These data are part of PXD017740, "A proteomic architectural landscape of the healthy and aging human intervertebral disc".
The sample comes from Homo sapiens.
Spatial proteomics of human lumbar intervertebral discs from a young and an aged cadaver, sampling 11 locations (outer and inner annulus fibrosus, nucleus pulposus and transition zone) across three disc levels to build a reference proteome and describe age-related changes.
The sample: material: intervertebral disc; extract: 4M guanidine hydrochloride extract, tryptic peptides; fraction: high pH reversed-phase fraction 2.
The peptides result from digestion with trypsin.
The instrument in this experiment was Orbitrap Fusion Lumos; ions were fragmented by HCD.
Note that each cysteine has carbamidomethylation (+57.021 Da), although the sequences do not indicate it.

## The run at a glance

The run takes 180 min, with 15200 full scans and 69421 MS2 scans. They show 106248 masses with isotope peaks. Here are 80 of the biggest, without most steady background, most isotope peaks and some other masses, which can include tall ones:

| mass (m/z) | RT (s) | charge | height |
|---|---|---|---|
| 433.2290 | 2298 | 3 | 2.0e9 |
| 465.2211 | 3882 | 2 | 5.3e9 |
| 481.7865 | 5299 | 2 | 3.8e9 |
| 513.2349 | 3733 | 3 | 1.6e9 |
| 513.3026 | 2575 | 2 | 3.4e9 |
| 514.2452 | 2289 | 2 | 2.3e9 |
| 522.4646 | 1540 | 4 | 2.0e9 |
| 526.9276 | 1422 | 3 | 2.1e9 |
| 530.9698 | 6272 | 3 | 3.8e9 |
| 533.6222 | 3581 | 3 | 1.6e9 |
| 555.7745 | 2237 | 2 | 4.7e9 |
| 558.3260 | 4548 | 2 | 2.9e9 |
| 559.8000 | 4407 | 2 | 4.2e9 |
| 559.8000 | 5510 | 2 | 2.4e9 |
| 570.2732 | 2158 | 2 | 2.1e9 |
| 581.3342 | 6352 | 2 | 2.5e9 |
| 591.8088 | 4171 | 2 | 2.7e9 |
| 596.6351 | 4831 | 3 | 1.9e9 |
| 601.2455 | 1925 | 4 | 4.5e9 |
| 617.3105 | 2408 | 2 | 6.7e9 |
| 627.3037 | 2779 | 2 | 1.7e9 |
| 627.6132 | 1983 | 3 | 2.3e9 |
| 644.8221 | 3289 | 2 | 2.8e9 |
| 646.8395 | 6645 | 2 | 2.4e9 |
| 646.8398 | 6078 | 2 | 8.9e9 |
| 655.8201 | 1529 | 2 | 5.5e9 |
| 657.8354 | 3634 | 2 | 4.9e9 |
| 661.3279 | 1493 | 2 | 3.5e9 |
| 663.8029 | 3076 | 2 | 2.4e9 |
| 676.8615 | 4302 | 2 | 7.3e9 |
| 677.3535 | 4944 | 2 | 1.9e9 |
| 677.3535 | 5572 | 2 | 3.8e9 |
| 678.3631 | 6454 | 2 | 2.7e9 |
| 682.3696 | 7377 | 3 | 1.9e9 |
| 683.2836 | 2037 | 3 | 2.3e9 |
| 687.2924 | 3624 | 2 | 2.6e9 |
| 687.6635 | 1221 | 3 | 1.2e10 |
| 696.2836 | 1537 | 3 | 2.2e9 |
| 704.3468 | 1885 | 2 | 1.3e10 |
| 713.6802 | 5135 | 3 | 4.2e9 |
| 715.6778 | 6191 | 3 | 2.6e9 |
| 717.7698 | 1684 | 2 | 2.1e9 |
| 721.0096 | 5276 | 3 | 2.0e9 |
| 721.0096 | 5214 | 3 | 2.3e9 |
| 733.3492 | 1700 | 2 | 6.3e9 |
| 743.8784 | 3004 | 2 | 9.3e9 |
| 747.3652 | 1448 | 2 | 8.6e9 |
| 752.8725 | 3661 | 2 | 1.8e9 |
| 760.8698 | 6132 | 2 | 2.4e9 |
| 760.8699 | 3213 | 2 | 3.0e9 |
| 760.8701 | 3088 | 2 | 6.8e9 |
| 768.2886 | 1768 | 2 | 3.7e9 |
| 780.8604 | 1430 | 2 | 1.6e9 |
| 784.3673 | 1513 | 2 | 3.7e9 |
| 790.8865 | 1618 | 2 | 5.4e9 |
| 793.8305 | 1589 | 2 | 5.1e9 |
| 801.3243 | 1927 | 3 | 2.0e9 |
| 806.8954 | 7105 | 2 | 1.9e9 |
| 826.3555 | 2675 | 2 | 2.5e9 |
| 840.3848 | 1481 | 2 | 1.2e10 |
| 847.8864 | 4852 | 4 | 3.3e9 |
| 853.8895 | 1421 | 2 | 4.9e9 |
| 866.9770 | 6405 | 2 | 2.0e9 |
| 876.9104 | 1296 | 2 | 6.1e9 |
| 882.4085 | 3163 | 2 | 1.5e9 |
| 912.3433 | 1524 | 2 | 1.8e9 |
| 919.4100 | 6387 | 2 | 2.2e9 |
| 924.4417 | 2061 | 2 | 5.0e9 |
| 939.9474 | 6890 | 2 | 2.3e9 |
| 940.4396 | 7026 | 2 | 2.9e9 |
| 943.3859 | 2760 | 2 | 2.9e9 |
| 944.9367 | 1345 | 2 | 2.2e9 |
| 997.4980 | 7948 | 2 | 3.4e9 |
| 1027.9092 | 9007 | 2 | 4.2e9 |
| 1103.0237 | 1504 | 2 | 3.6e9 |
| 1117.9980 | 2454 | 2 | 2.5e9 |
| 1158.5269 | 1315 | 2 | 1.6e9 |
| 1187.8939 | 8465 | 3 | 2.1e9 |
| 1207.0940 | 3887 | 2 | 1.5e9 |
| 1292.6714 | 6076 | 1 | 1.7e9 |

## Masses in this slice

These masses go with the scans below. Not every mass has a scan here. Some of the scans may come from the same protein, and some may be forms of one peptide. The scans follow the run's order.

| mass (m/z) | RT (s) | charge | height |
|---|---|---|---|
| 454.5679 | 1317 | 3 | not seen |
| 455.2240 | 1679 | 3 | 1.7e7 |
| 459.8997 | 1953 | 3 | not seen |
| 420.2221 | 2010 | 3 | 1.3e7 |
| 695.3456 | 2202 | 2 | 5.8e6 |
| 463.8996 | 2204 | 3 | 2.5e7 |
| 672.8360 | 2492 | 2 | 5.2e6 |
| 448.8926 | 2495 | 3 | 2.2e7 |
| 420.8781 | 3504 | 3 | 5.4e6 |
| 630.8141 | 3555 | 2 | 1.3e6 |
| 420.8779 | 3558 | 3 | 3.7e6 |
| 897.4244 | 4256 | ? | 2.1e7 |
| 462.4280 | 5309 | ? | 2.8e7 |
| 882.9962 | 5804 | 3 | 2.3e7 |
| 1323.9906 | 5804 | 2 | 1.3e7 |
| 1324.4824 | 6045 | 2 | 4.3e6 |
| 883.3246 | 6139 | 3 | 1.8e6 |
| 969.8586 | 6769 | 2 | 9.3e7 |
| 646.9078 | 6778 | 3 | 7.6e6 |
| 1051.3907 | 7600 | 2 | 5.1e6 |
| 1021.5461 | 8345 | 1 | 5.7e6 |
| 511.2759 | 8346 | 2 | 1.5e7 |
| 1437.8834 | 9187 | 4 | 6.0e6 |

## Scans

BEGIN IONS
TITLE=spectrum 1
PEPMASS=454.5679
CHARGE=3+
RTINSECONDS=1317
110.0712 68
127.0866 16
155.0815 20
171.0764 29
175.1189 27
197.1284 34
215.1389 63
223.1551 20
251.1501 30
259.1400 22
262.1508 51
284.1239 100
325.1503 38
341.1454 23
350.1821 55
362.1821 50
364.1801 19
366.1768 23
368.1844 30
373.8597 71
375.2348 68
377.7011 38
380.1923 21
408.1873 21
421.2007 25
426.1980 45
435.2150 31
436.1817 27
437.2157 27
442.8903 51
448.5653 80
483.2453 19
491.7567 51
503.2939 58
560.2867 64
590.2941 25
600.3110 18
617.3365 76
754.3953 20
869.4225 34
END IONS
Fragment ions:
175.1189 → y1
262.1508 → y2
375.2348 → y3
503.2939 → y4
617.3365 → y5
754.3953 → y6
377.7011 → y6²⁺
869.4225 → y7
435.2150 → y7²⁺
491.7567 → y8²⁺
560.2867 → y9²⁺
373.8597 → y9³⁺
380.1923 → b3
600.3110 → y5-NH3
483.2453 → y8-NH3²⁺
362.1821 → b3-H2O
590.2941 → b5-H2O
364.1801 → b6-H2O²⁺
421.2007 → b7-H2O²⁺
215.1389 → a2
448.5653 → p-H2O³⁺
223.1551 → internal LH-CO
251.1501 → internal LH
366.1768 → internal HLD
110.0712 → imm H
Potential peptides:
1) ELHLDHNQISR, confident, 99%
Source protein: Fibromodulin (FMOD, Q06828)

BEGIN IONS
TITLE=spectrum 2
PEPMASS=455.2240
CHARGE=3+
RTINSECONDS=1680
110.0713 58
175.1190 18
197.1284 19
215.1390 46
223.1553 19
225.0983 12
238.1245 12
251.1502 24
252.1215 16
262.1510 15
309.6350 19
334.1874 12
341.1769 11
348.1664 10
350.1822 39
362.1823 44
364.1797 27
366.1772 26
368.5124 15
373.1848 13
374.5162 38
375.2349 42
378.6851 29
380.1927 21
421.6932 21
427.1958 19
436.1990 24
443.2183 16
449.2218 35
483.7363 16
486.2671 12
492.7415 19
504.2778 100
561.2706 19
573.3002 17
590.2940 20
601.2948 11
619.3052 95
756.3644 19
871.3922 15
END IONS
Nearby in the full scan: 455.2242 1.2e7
Compared with scan 1, the neutral mass is about 1.97 Da heavier. Shared peaks include scan 1's b3, y1, y2 and y3. Shifted by that mass, divided by the ion's charge: that scan's y5 to 619.3052, y6 to 756.3644, y6²⁺ to 378.6851, y7 to 871.3922, y7²⁺ to 436.1990.
Fragment ions:
175.1190 → y1
262.1510 → y2
375.2349 → y3
504.2778 → y4
619.3052 → y5
756.3644 → y6
378.6851 → y6²⁺
871.3922 → y7
436.1990 → y7²⁺
492.7415 → y8²⁺
561.2706 → y9²⁺
374.5162 → y9³⁺
380.1927 → b3
373.1848 → b6²⁺
486.2671 → y4-H2O
601.2948 → y5-H2O
427.1958 → y7-H2O²⁺
483.7363 → y8-H2O²⁺
362.1823 → b3-H2O
590.2940 → b5-H2O
364.1797 → b6-H2O²⁺
421.6932 → b7-H2O²⁺
215.1390 → a2
449.2218 → p-H2O³⁺
223.1553 → internal LH-CO
251.1502 → internal LH
366.1772 → internal HLD
110.0713 → imm H
Potential peptides:
1) ELHLDHN[Deamidated]Q[Deamidated]ISR, confident, 99%
Source protein: Fibromodulin (FMOD, Q06828)

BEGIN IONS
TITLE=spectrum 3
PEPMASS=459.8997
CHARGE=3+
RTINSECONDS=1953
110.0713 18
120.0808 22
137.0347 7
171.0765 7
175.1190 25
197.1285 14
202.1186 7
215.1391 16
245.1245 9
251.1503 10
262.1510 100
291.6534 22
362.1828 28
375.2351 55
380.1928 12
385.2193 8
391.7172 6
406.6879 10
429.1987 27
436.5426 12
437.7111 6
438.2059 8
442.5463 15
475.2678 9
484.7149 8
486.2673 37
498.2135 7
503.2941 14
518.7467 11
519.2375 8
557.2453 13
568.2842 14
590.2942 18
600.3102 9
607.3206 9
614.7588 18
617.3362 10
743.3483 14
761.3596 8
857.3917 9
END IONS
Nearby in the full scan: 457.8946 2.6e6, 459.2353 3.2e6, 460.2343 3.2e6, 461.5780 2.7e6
Relative to scan 1, this peptide measures about 16.00 Da heavier. The peaks in common include scan 1's b3, y1, y2, y3, y4 and y5. Shifted by that mass, divided by the ion's charge: scan 1's y9²⁺ to 568.2842.
Fragment ions:
175.1190 → y1
262.1510 → y2
375.2351 → y3
503.2941 → y4
617.3362 → y5
568.2842 → y9²⁺
380.1928 → b3
761.3596 → b6
438.2059 → b7²⁺
245.1245 → y2-NH3
486.2673 → y4-NH3
600.3102 → y5-NH3
362.1828 → b3-H2O
475.2678 → b4-H2O
590.2942 → b5-H2O
743.3483 → b6-H2O
857.3917 → b7-H2O
429.1987 → b7-H2O²⁺
215.1391 → a2
251.1503 → internal LH
110.0713 → imm H
Potential peptides:
1) ELHLDH[Oxidation]NQISR, likely, 75%
2) other, unlikely, 25%
Source protein: Fibromodulin (FMOD, Q06828), if the peptide is right

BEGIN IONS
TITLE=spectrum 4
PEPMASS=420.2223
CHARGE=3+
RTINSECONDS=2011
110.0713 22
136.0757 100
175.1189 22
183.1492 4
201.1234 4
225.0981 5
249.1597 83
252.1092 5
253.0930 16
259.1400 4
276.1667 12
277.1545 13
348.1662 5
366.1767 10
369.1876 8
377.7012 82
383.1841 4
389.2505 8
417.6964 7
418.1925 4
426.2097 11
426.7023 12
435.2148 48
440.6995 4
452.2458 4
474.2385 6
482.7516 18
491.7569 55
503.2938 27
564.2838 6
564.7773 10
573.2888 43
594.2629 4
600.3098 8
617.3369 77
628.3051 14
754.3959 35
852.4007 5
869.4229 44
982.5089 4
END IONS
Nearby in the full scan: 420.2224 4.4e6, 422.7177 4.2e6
Fragment ions:
175.1189 → y1
276.1667 → y2
389.2505 → y3
503.2938 → y4
617.3369 → y5
754.3959 → y6
377.7012 → y6²⁺
869.4229 → y7
435.2148 → y7²⁺
982.5089 → y8
491.7569 → y8²⁺
573.2888 → y9²⁺
277.1545 → b2
600.3098 → y5-NH3
369.1876 → y6-NH3²⁺
426.2097 → y7-H2O²⁺
482.7516 → y8-H2O²⁺
564.2838 → y9-H2O²⁺
564.7773 → y9-NH3²⁺
852.4007 → b7-H2O
426.7023 → b7-H2O²⁺
249.1597 → a2
225.0981 → internal DH-CO
252.1092 → internal HN
253.0930 → internal DH
366.1767 → internal LDH
110.0713 → imm H
136.0757 → imm Y
Potential peptides:
1) LYLDHNNLTR, confident, 99%
Source protein: Fibromodulin (FMOD, Q06828)

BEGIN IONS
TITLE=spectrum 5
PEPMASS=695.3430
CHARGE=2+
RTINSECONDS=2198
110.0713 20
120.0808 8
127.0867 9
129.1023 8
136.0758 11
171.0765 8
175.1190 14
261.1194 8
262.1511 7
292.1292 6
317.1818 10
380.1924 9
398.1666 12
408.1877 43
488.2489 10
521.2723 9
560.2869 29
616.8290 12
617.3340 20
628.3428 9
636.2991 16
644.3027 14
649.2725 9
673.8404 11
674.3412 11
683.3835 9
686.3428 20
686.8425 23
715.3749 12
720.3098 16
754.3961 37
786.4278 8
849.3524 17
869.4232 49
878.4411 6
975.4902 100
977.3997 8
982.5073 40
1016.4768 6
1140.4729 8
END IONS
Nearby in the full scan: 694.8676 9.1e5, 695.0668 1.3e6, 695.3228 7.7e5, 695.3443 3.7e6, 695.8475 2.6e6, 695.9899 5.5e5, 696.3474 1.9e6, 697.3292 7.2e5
Against scan 1, this peptide measures about 27.99 Da heavier. Recurring here: that scan's y1, y2, y5, y6, y7 and y9²⁺. Shifted by that mass: that scan's b3 to 408.1877.
Fragment ions:
175.1190 → y1
262.1511 → y2
617.3340 → y5
754.3961 → y6
869.4232 → y7
982.5073 → y8
560.2869 → y9²⁺
616.8290 → y10²⁺
408.1877 → b3
521.2723 → b4
636.2991 → b5
380.1924 → a3
686.3428 → p-H2O²⁺
110.0713 → imm H
686.8425 → p-H2O²⁺ isotope
Potential peptides:
1) [Formyl]-ELHLDHNQISR, probable, 90%
Source protein: Fibromodulin (FMOD, Q06828)

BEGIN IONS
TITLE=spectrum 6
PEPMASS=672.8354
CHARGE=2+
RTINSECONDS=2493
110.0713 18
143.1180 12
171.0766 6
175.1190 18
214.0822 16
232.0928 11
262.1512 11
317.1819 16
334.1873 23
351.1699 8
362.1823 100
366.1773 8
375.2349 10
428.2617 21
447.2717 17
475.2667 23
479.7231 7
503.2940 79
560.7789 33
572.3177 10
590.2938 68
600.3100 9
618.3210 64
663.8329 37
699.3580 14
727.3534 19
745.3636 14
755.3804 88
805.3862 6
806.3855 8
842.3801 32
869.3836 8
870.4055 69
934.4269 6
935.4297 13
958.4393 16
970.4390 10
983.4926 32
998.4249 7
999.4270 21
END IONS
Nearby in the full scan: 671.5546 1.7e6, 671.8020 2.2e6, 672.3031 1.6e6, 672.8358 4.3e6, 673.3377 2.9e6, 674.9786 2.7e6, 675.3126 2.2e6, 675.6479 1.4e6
Relative to scan 1, the neutral mass is about 17.03 Da lighter. Recurring here: that scan's y1, y2, y3 and y4. Moved by the same mass: scan 1's y5 to 600.3100.
Fragment ions:
175.1190 → y1
262.1512 → y2
375.2349 → y3
503.2940 → y4
600.3100 → y5
745.3636 → b6
842.3801 → b7
970.4390 → b8
362.1823 → b3-H2O
475.2667 → b4-H2O
590.2938 → b5-H2O
727.3534 → b6-H2O
663.8329 → p-H2O²⁺
366.1773 → internal HLD
110.0713 → imm H
Potential peptides:
1) ELHLDHN[Ammonia-loss]QISR, probable, 85%
2) ELHLDHNQ[Ammonia-loss]ISR, unlikely, 5%
The site of the modification is ambiguous.
Source protein: Fibromodulin (FMOD, Q06828)

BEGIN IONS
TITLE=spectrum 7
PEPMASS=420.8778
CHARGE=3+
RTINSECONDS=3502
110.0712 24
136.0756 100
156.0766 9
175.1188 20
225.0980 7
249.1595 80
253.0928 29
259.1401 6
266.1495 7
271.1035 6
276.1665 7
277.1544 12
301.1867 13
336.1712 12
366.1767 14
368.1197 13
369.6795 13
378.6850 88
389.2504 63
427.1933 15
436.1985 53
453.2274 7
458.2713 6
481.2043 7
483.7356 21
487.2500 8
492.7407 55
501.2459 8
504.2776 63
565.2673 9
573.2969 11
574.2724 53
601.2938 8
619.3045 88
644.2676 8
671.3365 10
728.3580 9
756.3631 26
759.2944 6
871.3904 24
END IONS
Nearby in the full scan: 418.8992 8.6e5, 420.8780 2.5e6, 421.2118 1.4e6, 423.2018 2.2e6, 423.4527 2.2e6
Against scan 4, this peptide measures about 1.97 Da heavier. Shared peaks include that scan's b2, y1, y2 and y3. Moved by the same mass, divided by the ion's charge: scan 4's y5 to 619.3045, y6 to 756.3631, y6²⁺ to 378.6850, y7 to 871.3904, y7²⁺ to 436.1985.
Fragment ions:
175.1188 → y1
276.1665 → y2
389.2504 → y3
504.2776 → y4
619.3045 → y5
756.3631 → y6
378.6850 → y6²⁺
871.3904 → y7
436.1985 → y7²⁺
492.7407 → y8²⁺
574.2724 → y9²⁺
277.1544 → b2
601.2938 → y5-H2O
369.6795 → y6-H2O²⁺
427.1933 → y7-H2O²⁺
483.7356 → y8-H2O²⁺
565.2673 → y9-H2O²⁺
487.2500 → b4-H2O
249.1595 → a2
225.0980 → internal DH-CO
253.0928 → internal DH
366.1767 → internal LDH
368.1197 → internal DHN[Deamidated]
481.2043 → internal LDHN[Deamidated]
110.0712 → imm H
136.0756 → imm Y
Potential peptides:
1) LYLDHN[Deamidated]N[Deamidated]LTR, confident, 99%
Source protein: Fibromodulin (FMOD, Q06828)

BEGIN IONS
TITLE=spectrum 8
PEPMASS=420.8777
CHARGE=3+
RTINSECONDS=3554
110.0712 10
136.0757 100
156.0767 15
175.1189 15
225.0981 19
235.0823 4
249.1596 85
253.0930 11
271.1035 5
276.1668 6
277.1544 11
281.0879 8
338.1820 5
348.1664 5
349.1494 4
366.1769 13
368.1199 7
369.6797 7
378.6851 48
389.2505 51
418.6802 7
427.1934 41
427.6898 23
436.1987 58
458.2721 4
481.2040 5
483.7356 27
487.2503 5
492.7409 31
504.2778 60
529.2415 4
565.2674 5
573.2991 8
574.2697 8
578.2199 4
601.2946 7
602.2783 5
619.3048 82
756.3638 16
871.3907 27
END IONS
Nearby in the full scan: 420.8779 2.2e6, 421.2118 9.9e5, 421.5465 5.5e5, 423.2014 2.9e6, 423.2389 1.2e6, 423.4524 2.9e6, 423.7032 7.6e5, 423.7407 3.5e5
The same precursor as scan 7. Recurring here: scan 7's y4, y5, y6, y6²⁺, y7, y7²⁺, y8²⁺ and y9²⁺.
Fragment ions:
175.1189 → y1
276.1668 → y2
389.2505 → y3
504.2778 → y4
619.3048 → y5
756.3638 → y6
378.6851 → y6²⁺
871.3907 → y7
436.1987 → y7²⁺
492.7409 → y8²⁺
574.2697 → y9²⁺
277.1544 → b2
601.2946 → y5-H2O
602.2783 → y5-NH3
369.6797 → y6-H2O²⁺
427.1934 → y7-H2O²⁺
483.7356 → y8-H2O²⁺
565.2674 → y9-H2O²⁺
487.2503 → b4-H2O
427.6898 → b7-H2O²⁺
249.1596 → a2
225.0981 → internal DH-CO
253.0930 → internal DH
366.1769 → internal LDH
368.1199 → internal DHN[Deamidated]
481.2040 → internal LDHN[Deamidated]
529.2415 → internal YLDH
110.0712 → imm H
136.0757 → imm Y
Potential peptides:
1) LYLDHN[Deamidated]N[Deamidated]LTR, confident, 99%
Source protein: Fibromodulin (FMOD, Q06828)

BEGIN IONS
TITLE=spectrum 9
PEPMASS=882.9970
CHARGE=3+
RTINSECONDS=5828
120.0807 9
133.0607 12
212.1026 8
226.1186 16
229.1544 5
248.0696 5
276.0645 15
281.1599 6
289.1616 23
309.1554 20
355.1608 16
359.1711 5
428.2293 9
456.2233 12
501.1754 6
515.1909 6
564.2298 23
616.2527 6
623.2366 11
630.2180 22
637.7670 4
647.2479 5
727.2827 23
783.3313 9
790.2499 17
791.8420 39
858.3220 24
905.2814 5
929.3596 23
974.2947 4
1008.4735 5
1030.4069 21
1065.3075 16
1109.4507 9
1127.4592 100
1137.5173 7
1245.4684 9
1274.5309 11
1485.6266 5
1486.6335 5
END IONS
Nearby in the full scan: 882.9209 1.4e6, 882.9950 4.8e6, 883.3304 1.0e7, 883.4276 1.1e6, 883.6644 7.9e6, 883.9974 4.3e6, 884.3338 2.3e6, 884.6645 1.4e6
Fragment ions:
289.1616 → y2
727.2827 → y5
858.3220 → y6
929.3596 → y7
1030.4069 → y8
1127.4592 → y9
1274.5309 → y10
637.7670 → y10²⁺
1485.6266 → y12
791.8420 → y13²⁺
276.0645 → b2
501.1754 → b4
630.2180 → b5
790.2499 → b6
905.2814 → b7
1065.3075 → b8
1109.4507 → y9-H2O
783.3313 → y13-NH3²⁺
248.0696 → a2
212.1026 → internal PN
226.1186 → internal PQ
309.1554 → internal PPN
355.1608 → internal PQE
359.1711 → internal PNF
456.2233 → internal PPNF
515.1909 → internal CPQE
120.0807 → imm F
1486.6335 → y12 isotope
Potential peptides:
1) DCPQECDCPPNFPTAMYCDNR, confident, 99%
Source protein: Fibromodulin (FMOD, Q06828)

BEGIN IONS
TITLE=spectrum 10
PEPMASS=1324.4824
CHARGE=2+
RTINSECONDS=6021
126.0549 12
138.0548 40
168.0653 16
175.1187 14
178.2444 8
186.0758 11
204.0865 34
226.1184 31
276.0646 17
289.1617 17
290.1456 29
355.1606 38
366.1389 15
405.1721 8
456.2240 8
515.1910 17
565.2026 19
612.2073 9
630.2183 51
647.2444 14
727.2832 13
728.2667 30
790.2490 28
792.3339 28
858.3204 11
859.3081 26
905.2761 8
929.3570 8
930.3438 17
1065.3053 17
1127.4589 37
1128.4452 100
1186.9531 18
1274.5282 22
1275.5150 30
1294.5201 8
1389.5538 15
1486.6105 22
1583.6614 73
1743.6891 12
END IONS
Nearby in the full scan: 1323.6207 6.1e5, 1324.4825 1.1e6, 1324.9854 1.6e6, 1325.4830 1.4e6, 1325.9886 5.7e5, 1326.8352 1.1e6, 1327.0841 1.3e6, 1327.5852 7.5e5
Compared with scan 9, the neutral mass is about 0.98 Da heavier. Shared peaks include scan 9's b2, b5, b6, b7 and b8. Shifted by that mass: scan 9's y2 to 290.1456, y5 to 728.2667, y6 to 859.3081, y7 to 930.3438, y9 to 1128.4452.
Fragment ions:
175.1187 → y1
290.1456 → y2
405.1721 → y3
565.2026 → y4
728.2667 → y5
859.3081 → y6
930.3438 → y7
1128.4452 → y9
1275.5150 → y10
1389.5538 → y11
1486.6105 → y12
1583.6614 → y13
792.3339 → y13²⁺
1743.6891 → y14
1186.9531 → y19²⁺
276.0646 → b2
630.2183 → b5
790.2490 → b6
905.2761 → b7
1065.3053 → b8
612.2073 → b5-H2O
226.1184 → internal PQ
355.1606 → internal PQE
456.2240 → internal PPNF
515.1910 → internal CPQE
Potential peptides:
1) DCPQECDCPPNFPTAMYCDN[Deamidated]R, confident, 98%
Source protein: Fibromodulin (FMOD, Q06828)

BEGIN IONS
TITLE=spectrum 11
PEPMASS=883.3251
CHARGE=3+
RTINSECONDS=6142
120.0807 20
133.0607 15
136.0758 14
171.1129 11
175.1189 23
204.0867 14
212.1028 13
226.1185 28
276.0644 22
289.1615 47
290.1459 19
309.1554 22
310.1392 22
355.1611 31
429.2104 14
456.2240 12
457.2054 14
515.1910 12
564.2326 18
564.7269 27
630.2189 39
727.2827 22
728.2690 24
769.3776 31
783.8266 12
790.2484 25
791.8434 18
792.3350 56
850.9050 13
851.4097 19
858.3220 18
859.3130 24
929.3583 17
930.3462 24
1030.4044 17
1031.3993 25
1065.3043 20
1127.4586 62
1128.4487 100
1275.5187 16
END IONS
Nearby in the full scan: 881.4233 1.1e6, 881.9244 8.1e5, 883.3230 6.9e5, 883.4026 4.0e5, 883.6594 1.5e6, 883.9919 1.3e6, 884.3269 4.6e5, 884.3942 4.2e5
Same neutral mass as scan 10, at another charge, but 2 min later. A modification may sit on another residue here, which would move the fragments between the two sites. Shared peaks include scan 10's b2, b5, b6, b8, y1 and y13²⁺.
Fragment ions:
175.1189 → y1
289.1615 → y2
727.2827 → y5
858.3220 → y6
929.3583 → y7
1030.4044 → y8
1127.4586 → y9
564.2326 → y9²⁺
792.3350 → y13²⁺
276.0644 → b2
630.2189 → b5
790.2484 → b6
1065.3043 → b8
783.8266 → y13-NH3²⁺
226.1185 → internal PQ
310.1392 → internal PPN[Deamidated]
355.1611 → internal PQE
457.2054 → internal PPN[Deamidated]F
515.1910 → internal CPQE
120.0807 → imm F
136.0758 → imm Y
Potential peptides:
1) DCPQECDCPPN[Deamidated]FPTAMYCDNR, likely, 80%
2) other, unlikely, 20%
Source protein: Fibromodulin (FMOD, Q06828), if the peptide is right

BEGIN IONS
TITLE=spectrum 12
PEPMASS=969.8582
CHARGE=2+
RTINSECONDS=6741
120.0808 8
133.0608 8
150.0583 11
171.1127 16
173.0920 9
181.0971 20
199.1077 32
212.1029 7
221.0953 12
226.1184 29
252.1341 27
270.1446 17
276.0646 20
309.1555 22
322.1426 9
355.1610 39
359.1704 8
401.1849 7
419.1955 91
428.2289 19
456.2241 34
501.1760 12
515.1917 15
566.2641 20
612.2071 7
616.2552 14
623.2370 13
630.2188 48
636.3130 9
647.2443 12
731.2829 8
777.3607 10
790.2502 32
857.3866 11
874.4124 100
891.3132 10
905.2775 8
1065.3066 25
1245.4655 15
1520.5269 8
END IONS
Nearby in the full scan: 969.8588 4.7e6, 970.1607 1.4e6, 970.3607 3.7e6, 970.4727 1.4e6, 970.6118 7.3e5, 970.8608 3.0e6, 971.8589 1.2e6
Relative to scan 9, this peptide measures about 708.27 Da lighter. Recurring here: scan 9's b2, b4, b5, b6, b7 and b8. Shifted by that mass: scan 9's y6 to 150.0583 (y1 here), y7 to 221.0953 (y2 here), y8 to 322.1426 (y3 here), y9 to 419.1955 (y4 here), y10 to 566.2641 (y5 here).
Fragment ions:
150.0583 → y1
221.0953 → y2
322.1426 → y3
419.1955 → y4
566.2641 → y5
777.3607 → y7
874.4124 → y8
276.0646 → b2
501.1760 → b4
630.2188 → b5
790.2502 → b6
905.2775 → b7
1065.3066 → b8
1520.5269 → b12
401.1849 → y4-H2O
857.3866 → y8-NH3
612.2071 → b5-H2O
171.1127 → internal PT-CO
173.0920 → internal TA
181.0971 → internal PT-H2O
199.1077 → internal PT
212.1029 → internal PN
226.1184 → internal PQ
252.1341 → internal PTA-H2O
270.1446 → internal PTA
309.1555 → internal PPN
355.1610 → internal PQE
359.1704 → internal PNF
456.2241 → internal PPNF
515.1917 → internal CPQE
120.0808 → imm F
Potential peptides:
1) DCPQECDCPPNFPTAM, confident, 99%
Source protein: Fibromodulin (FMOD, Q06828)

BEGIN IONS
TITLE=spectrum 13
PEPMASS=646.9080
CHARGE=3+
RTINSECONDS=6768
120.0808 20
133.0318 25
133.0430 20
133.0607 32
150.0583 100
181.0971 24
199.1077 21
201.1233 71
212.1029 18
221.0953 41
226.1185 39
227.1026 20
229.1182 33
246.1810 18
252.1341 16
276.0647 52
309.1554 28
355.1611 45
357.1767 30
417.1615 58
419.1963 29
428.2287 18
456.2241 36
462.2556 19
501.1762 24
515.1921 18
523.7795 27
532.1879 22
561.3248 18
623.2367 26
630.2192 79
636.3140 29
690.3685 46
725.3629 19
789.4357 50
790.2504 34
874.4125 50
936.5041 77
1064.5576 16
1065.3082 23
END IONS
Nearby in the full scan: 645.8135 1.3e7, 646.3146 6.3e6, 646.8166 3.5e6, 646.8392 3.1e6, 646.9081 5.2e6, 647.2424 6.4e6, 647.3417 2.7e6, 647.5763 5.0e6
The same neutral mass as scan 12, at another charge and at about the same time. Recurring here: scan 12's b4, b5, b6, b8, y1, y2, y4 and y8.
Fragment ions:
150.0583 → y1
221.0953 → y2
419.1963 → y4
874.4125 → y8
276.0647 → b2
501.1762 → b4
630.2192 → b5
790.2504 → b6
1065.3082 → b8
309.1554 → internal PPN
355.1611 → internal PQE
456.2241 → internal PPNF
515.1921 → internal CPQE
120.0808 → imm F
133.0430 → imm C(cam)
Potential peptides:
1) DCPQECDCPPNFPTAM, confident, 99%
Source protein: Fibromodulin (FMOD, Q06828)

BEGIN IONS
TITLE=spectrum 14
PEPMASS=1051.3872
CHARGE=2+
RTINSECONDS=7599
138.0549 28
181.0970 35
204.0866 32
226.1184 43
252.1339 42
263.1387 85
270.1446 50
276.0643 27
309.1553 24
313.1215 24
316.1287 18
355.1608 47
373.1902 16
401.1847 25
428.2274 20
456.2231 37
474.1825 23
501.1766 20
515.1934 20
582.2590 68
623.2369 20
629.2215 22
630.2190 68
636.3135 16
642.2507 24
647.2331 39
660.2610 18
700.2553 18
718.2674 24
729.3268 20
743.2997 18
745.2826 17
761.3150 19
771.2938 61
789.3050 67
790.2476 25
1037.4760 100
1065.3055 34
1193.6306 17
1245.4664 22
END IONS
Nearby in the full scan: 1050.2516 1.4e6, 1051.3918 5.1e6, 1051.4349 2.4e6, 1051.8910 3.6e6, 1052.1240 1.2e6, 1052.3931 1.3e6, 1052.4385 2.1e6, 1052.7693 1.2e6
Against scan 13, this peptide measures about 163.06 Da heavier. Recurring here: that scan's b2, b4, b5, b6 and b8. Moved by the same mass: that scan's y1 to 313.1215 (y2 here), y4 to 582.2590 (y5 here), y8 to 1037.4760 (y9 here).
Fragment ions:
313.1215 → y2
582.2590 → y5
729.3268 → y6
1037.4760 → y9
276.0643 → b2
501.1766 → b4
630.2190 → b5
790.2476 → b6
1065.3055 → b8
252.1339 → internal PTA-H2O
270.1446 → internal PTA
309.1553 → internal PPN
355.1608 → internal PQE
401.1847 → internal PTAM
456.2231 → internal PPNF
515.1934 → internal CPQE
Potential peptides:
1) DCPQECDCPPNFPTAMY, confident, 99%
Source protein: Fibromodulin (FMOD, Q06828)

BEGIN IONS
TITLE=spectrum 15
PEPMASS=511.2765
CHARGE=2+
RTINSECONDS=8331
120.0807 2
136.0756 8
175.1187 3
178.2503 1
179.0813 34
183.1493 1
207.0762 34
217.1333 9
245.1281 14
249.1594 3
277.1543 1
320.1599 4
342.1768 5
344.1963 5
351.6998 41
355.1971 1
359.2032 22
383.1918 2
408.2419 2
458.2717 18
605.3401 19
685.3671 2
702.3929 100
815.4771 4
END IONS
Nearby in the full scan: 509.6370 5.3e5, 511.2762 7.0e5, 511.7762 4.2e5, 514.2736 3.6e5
Fragment ions:
175.1187 → y1
359.2032 → y3
458.2717 → y4
605.3401 → y5
702.3929 → y6
351.6998 → y6²⁺
815.4771 → y7
408.2419 → y7²⁺
207.0762 → b1
320.1599 → b2
342.1768 → y3-NH3
685.3671 → y6-NH3
179.0813 → a1
217.1333 → internal PF-CO
245.1281 → internal PF
344.1963 → internal PFV
120.0807 → imm F
136.0756 → imm Y
Potential peptides:
1) [Carbamyl]-YLPFVPSR, probable, 90%
Source protein: Fibromodulin (FMOD, Q06828)

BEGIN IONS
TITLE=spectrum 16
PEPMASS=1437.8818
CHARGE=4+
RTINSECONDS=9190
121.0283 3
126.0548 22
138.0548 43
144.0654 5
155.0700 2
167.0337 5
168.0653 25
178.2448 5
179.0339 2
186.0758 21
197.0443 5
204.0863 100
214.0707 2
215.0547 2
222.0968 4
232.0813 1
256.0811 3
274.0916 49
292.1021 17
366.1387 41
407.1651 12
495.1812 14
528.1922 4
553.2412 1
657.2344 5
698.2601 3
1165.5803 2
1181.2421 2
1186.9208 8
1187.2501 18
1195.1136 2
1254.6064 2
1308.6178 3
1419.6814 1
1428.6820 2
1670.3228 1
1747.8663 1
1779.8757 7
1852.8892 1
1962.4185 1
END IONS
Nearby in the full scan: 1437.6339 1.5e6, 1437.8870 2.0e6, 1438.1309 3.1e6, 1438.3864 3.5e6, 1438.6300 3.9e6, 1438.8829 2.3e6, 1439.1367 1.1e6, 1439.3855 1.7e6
Fragment ions: none
Potential peptides: unknown

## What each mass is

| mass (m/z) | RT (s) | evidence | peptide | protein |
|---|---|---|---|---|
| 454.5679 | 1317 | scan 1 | ELHLDHNQISR | FMOD |
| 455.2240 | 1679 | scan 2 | ELHLDHN[Deamidated]Q[Deamidated]ISR | FMOD |
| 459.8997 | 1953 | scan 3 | ELHLDH[Oxidation]NQISR (uncertain) | FMOD, if the peptide is right |
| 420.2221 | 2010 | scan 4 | LYLDHNNLTR | FMOD |
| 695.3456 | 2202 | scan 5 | [Formyl]-ELHLDHNQISR | FMOD |
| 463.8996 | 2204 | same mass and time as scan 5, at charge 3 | [Formyl]-ELHLDHNQISR | FMOD |
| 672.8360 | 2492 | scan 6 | ELHLDHN[Ammonia-loss]QISR (site uncertain) | FMOD |
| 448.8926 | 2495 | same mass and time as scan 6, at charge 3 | ELHLDHN[Ammonia-loss]QISR (site uncertain) | FMOD |
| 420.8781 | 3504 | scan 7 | LYLDHN[Deamidated]N[Deamidated]LTR | FMOD |
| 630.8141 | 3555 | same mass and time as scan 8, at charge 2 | LYLDHN[Deamidated]N[Deamidated]LTR | FMOD |
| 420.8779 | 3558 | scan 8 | LYLDHN[Deamidated]N[Deamidated]LTR | FMOD |
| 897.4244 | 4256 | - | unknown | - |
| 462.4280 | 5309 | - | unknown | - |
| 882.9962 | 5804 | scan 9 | DCPQECDCPPNFPTAMYCDNR | FMOD |
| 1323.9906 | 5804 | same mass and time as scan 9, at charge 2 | DCPQECDCPPNFPTAMYCDNR | FMOD |
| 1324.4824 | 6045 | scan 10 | DCPQECDCPPNFPTAMYCDN[Deamidated]R | FMOD |
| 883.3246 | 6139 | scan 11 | DCPQECDCPPN[Deamidated]FPTAMYCDNR (uncertain) | FMOD, if the peptide is right |
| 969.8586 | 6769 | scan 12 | DCPQECDCPPNFPTAM | FMOD |
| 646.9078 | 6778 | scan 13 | DCPQECDCPPNFPTAM | FMOD |
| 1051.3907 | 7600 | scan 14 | DCPQECDCPPNFPTAMY | FMOD |
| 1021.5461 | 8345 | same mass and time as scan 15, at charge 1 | [Carbamyl]-YLPFVPSR | FMOD |
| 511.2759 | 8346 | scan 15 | [Carbamyl]-YLPFVPSR | FMOD |
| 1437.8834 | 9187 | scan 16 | unknown | - |

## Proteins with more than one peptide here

- Scans 1, 2, 4, 5, 6, 7, 8, 9, 10, 12, 13, 14 and 15: 6 peptides of Fibromodulin (FMOD, Q06828). These scans cover residues 75-95, 99-106, 160-169 and 180-190 of its 376 residues. Scans 3 and 11 may belong here too.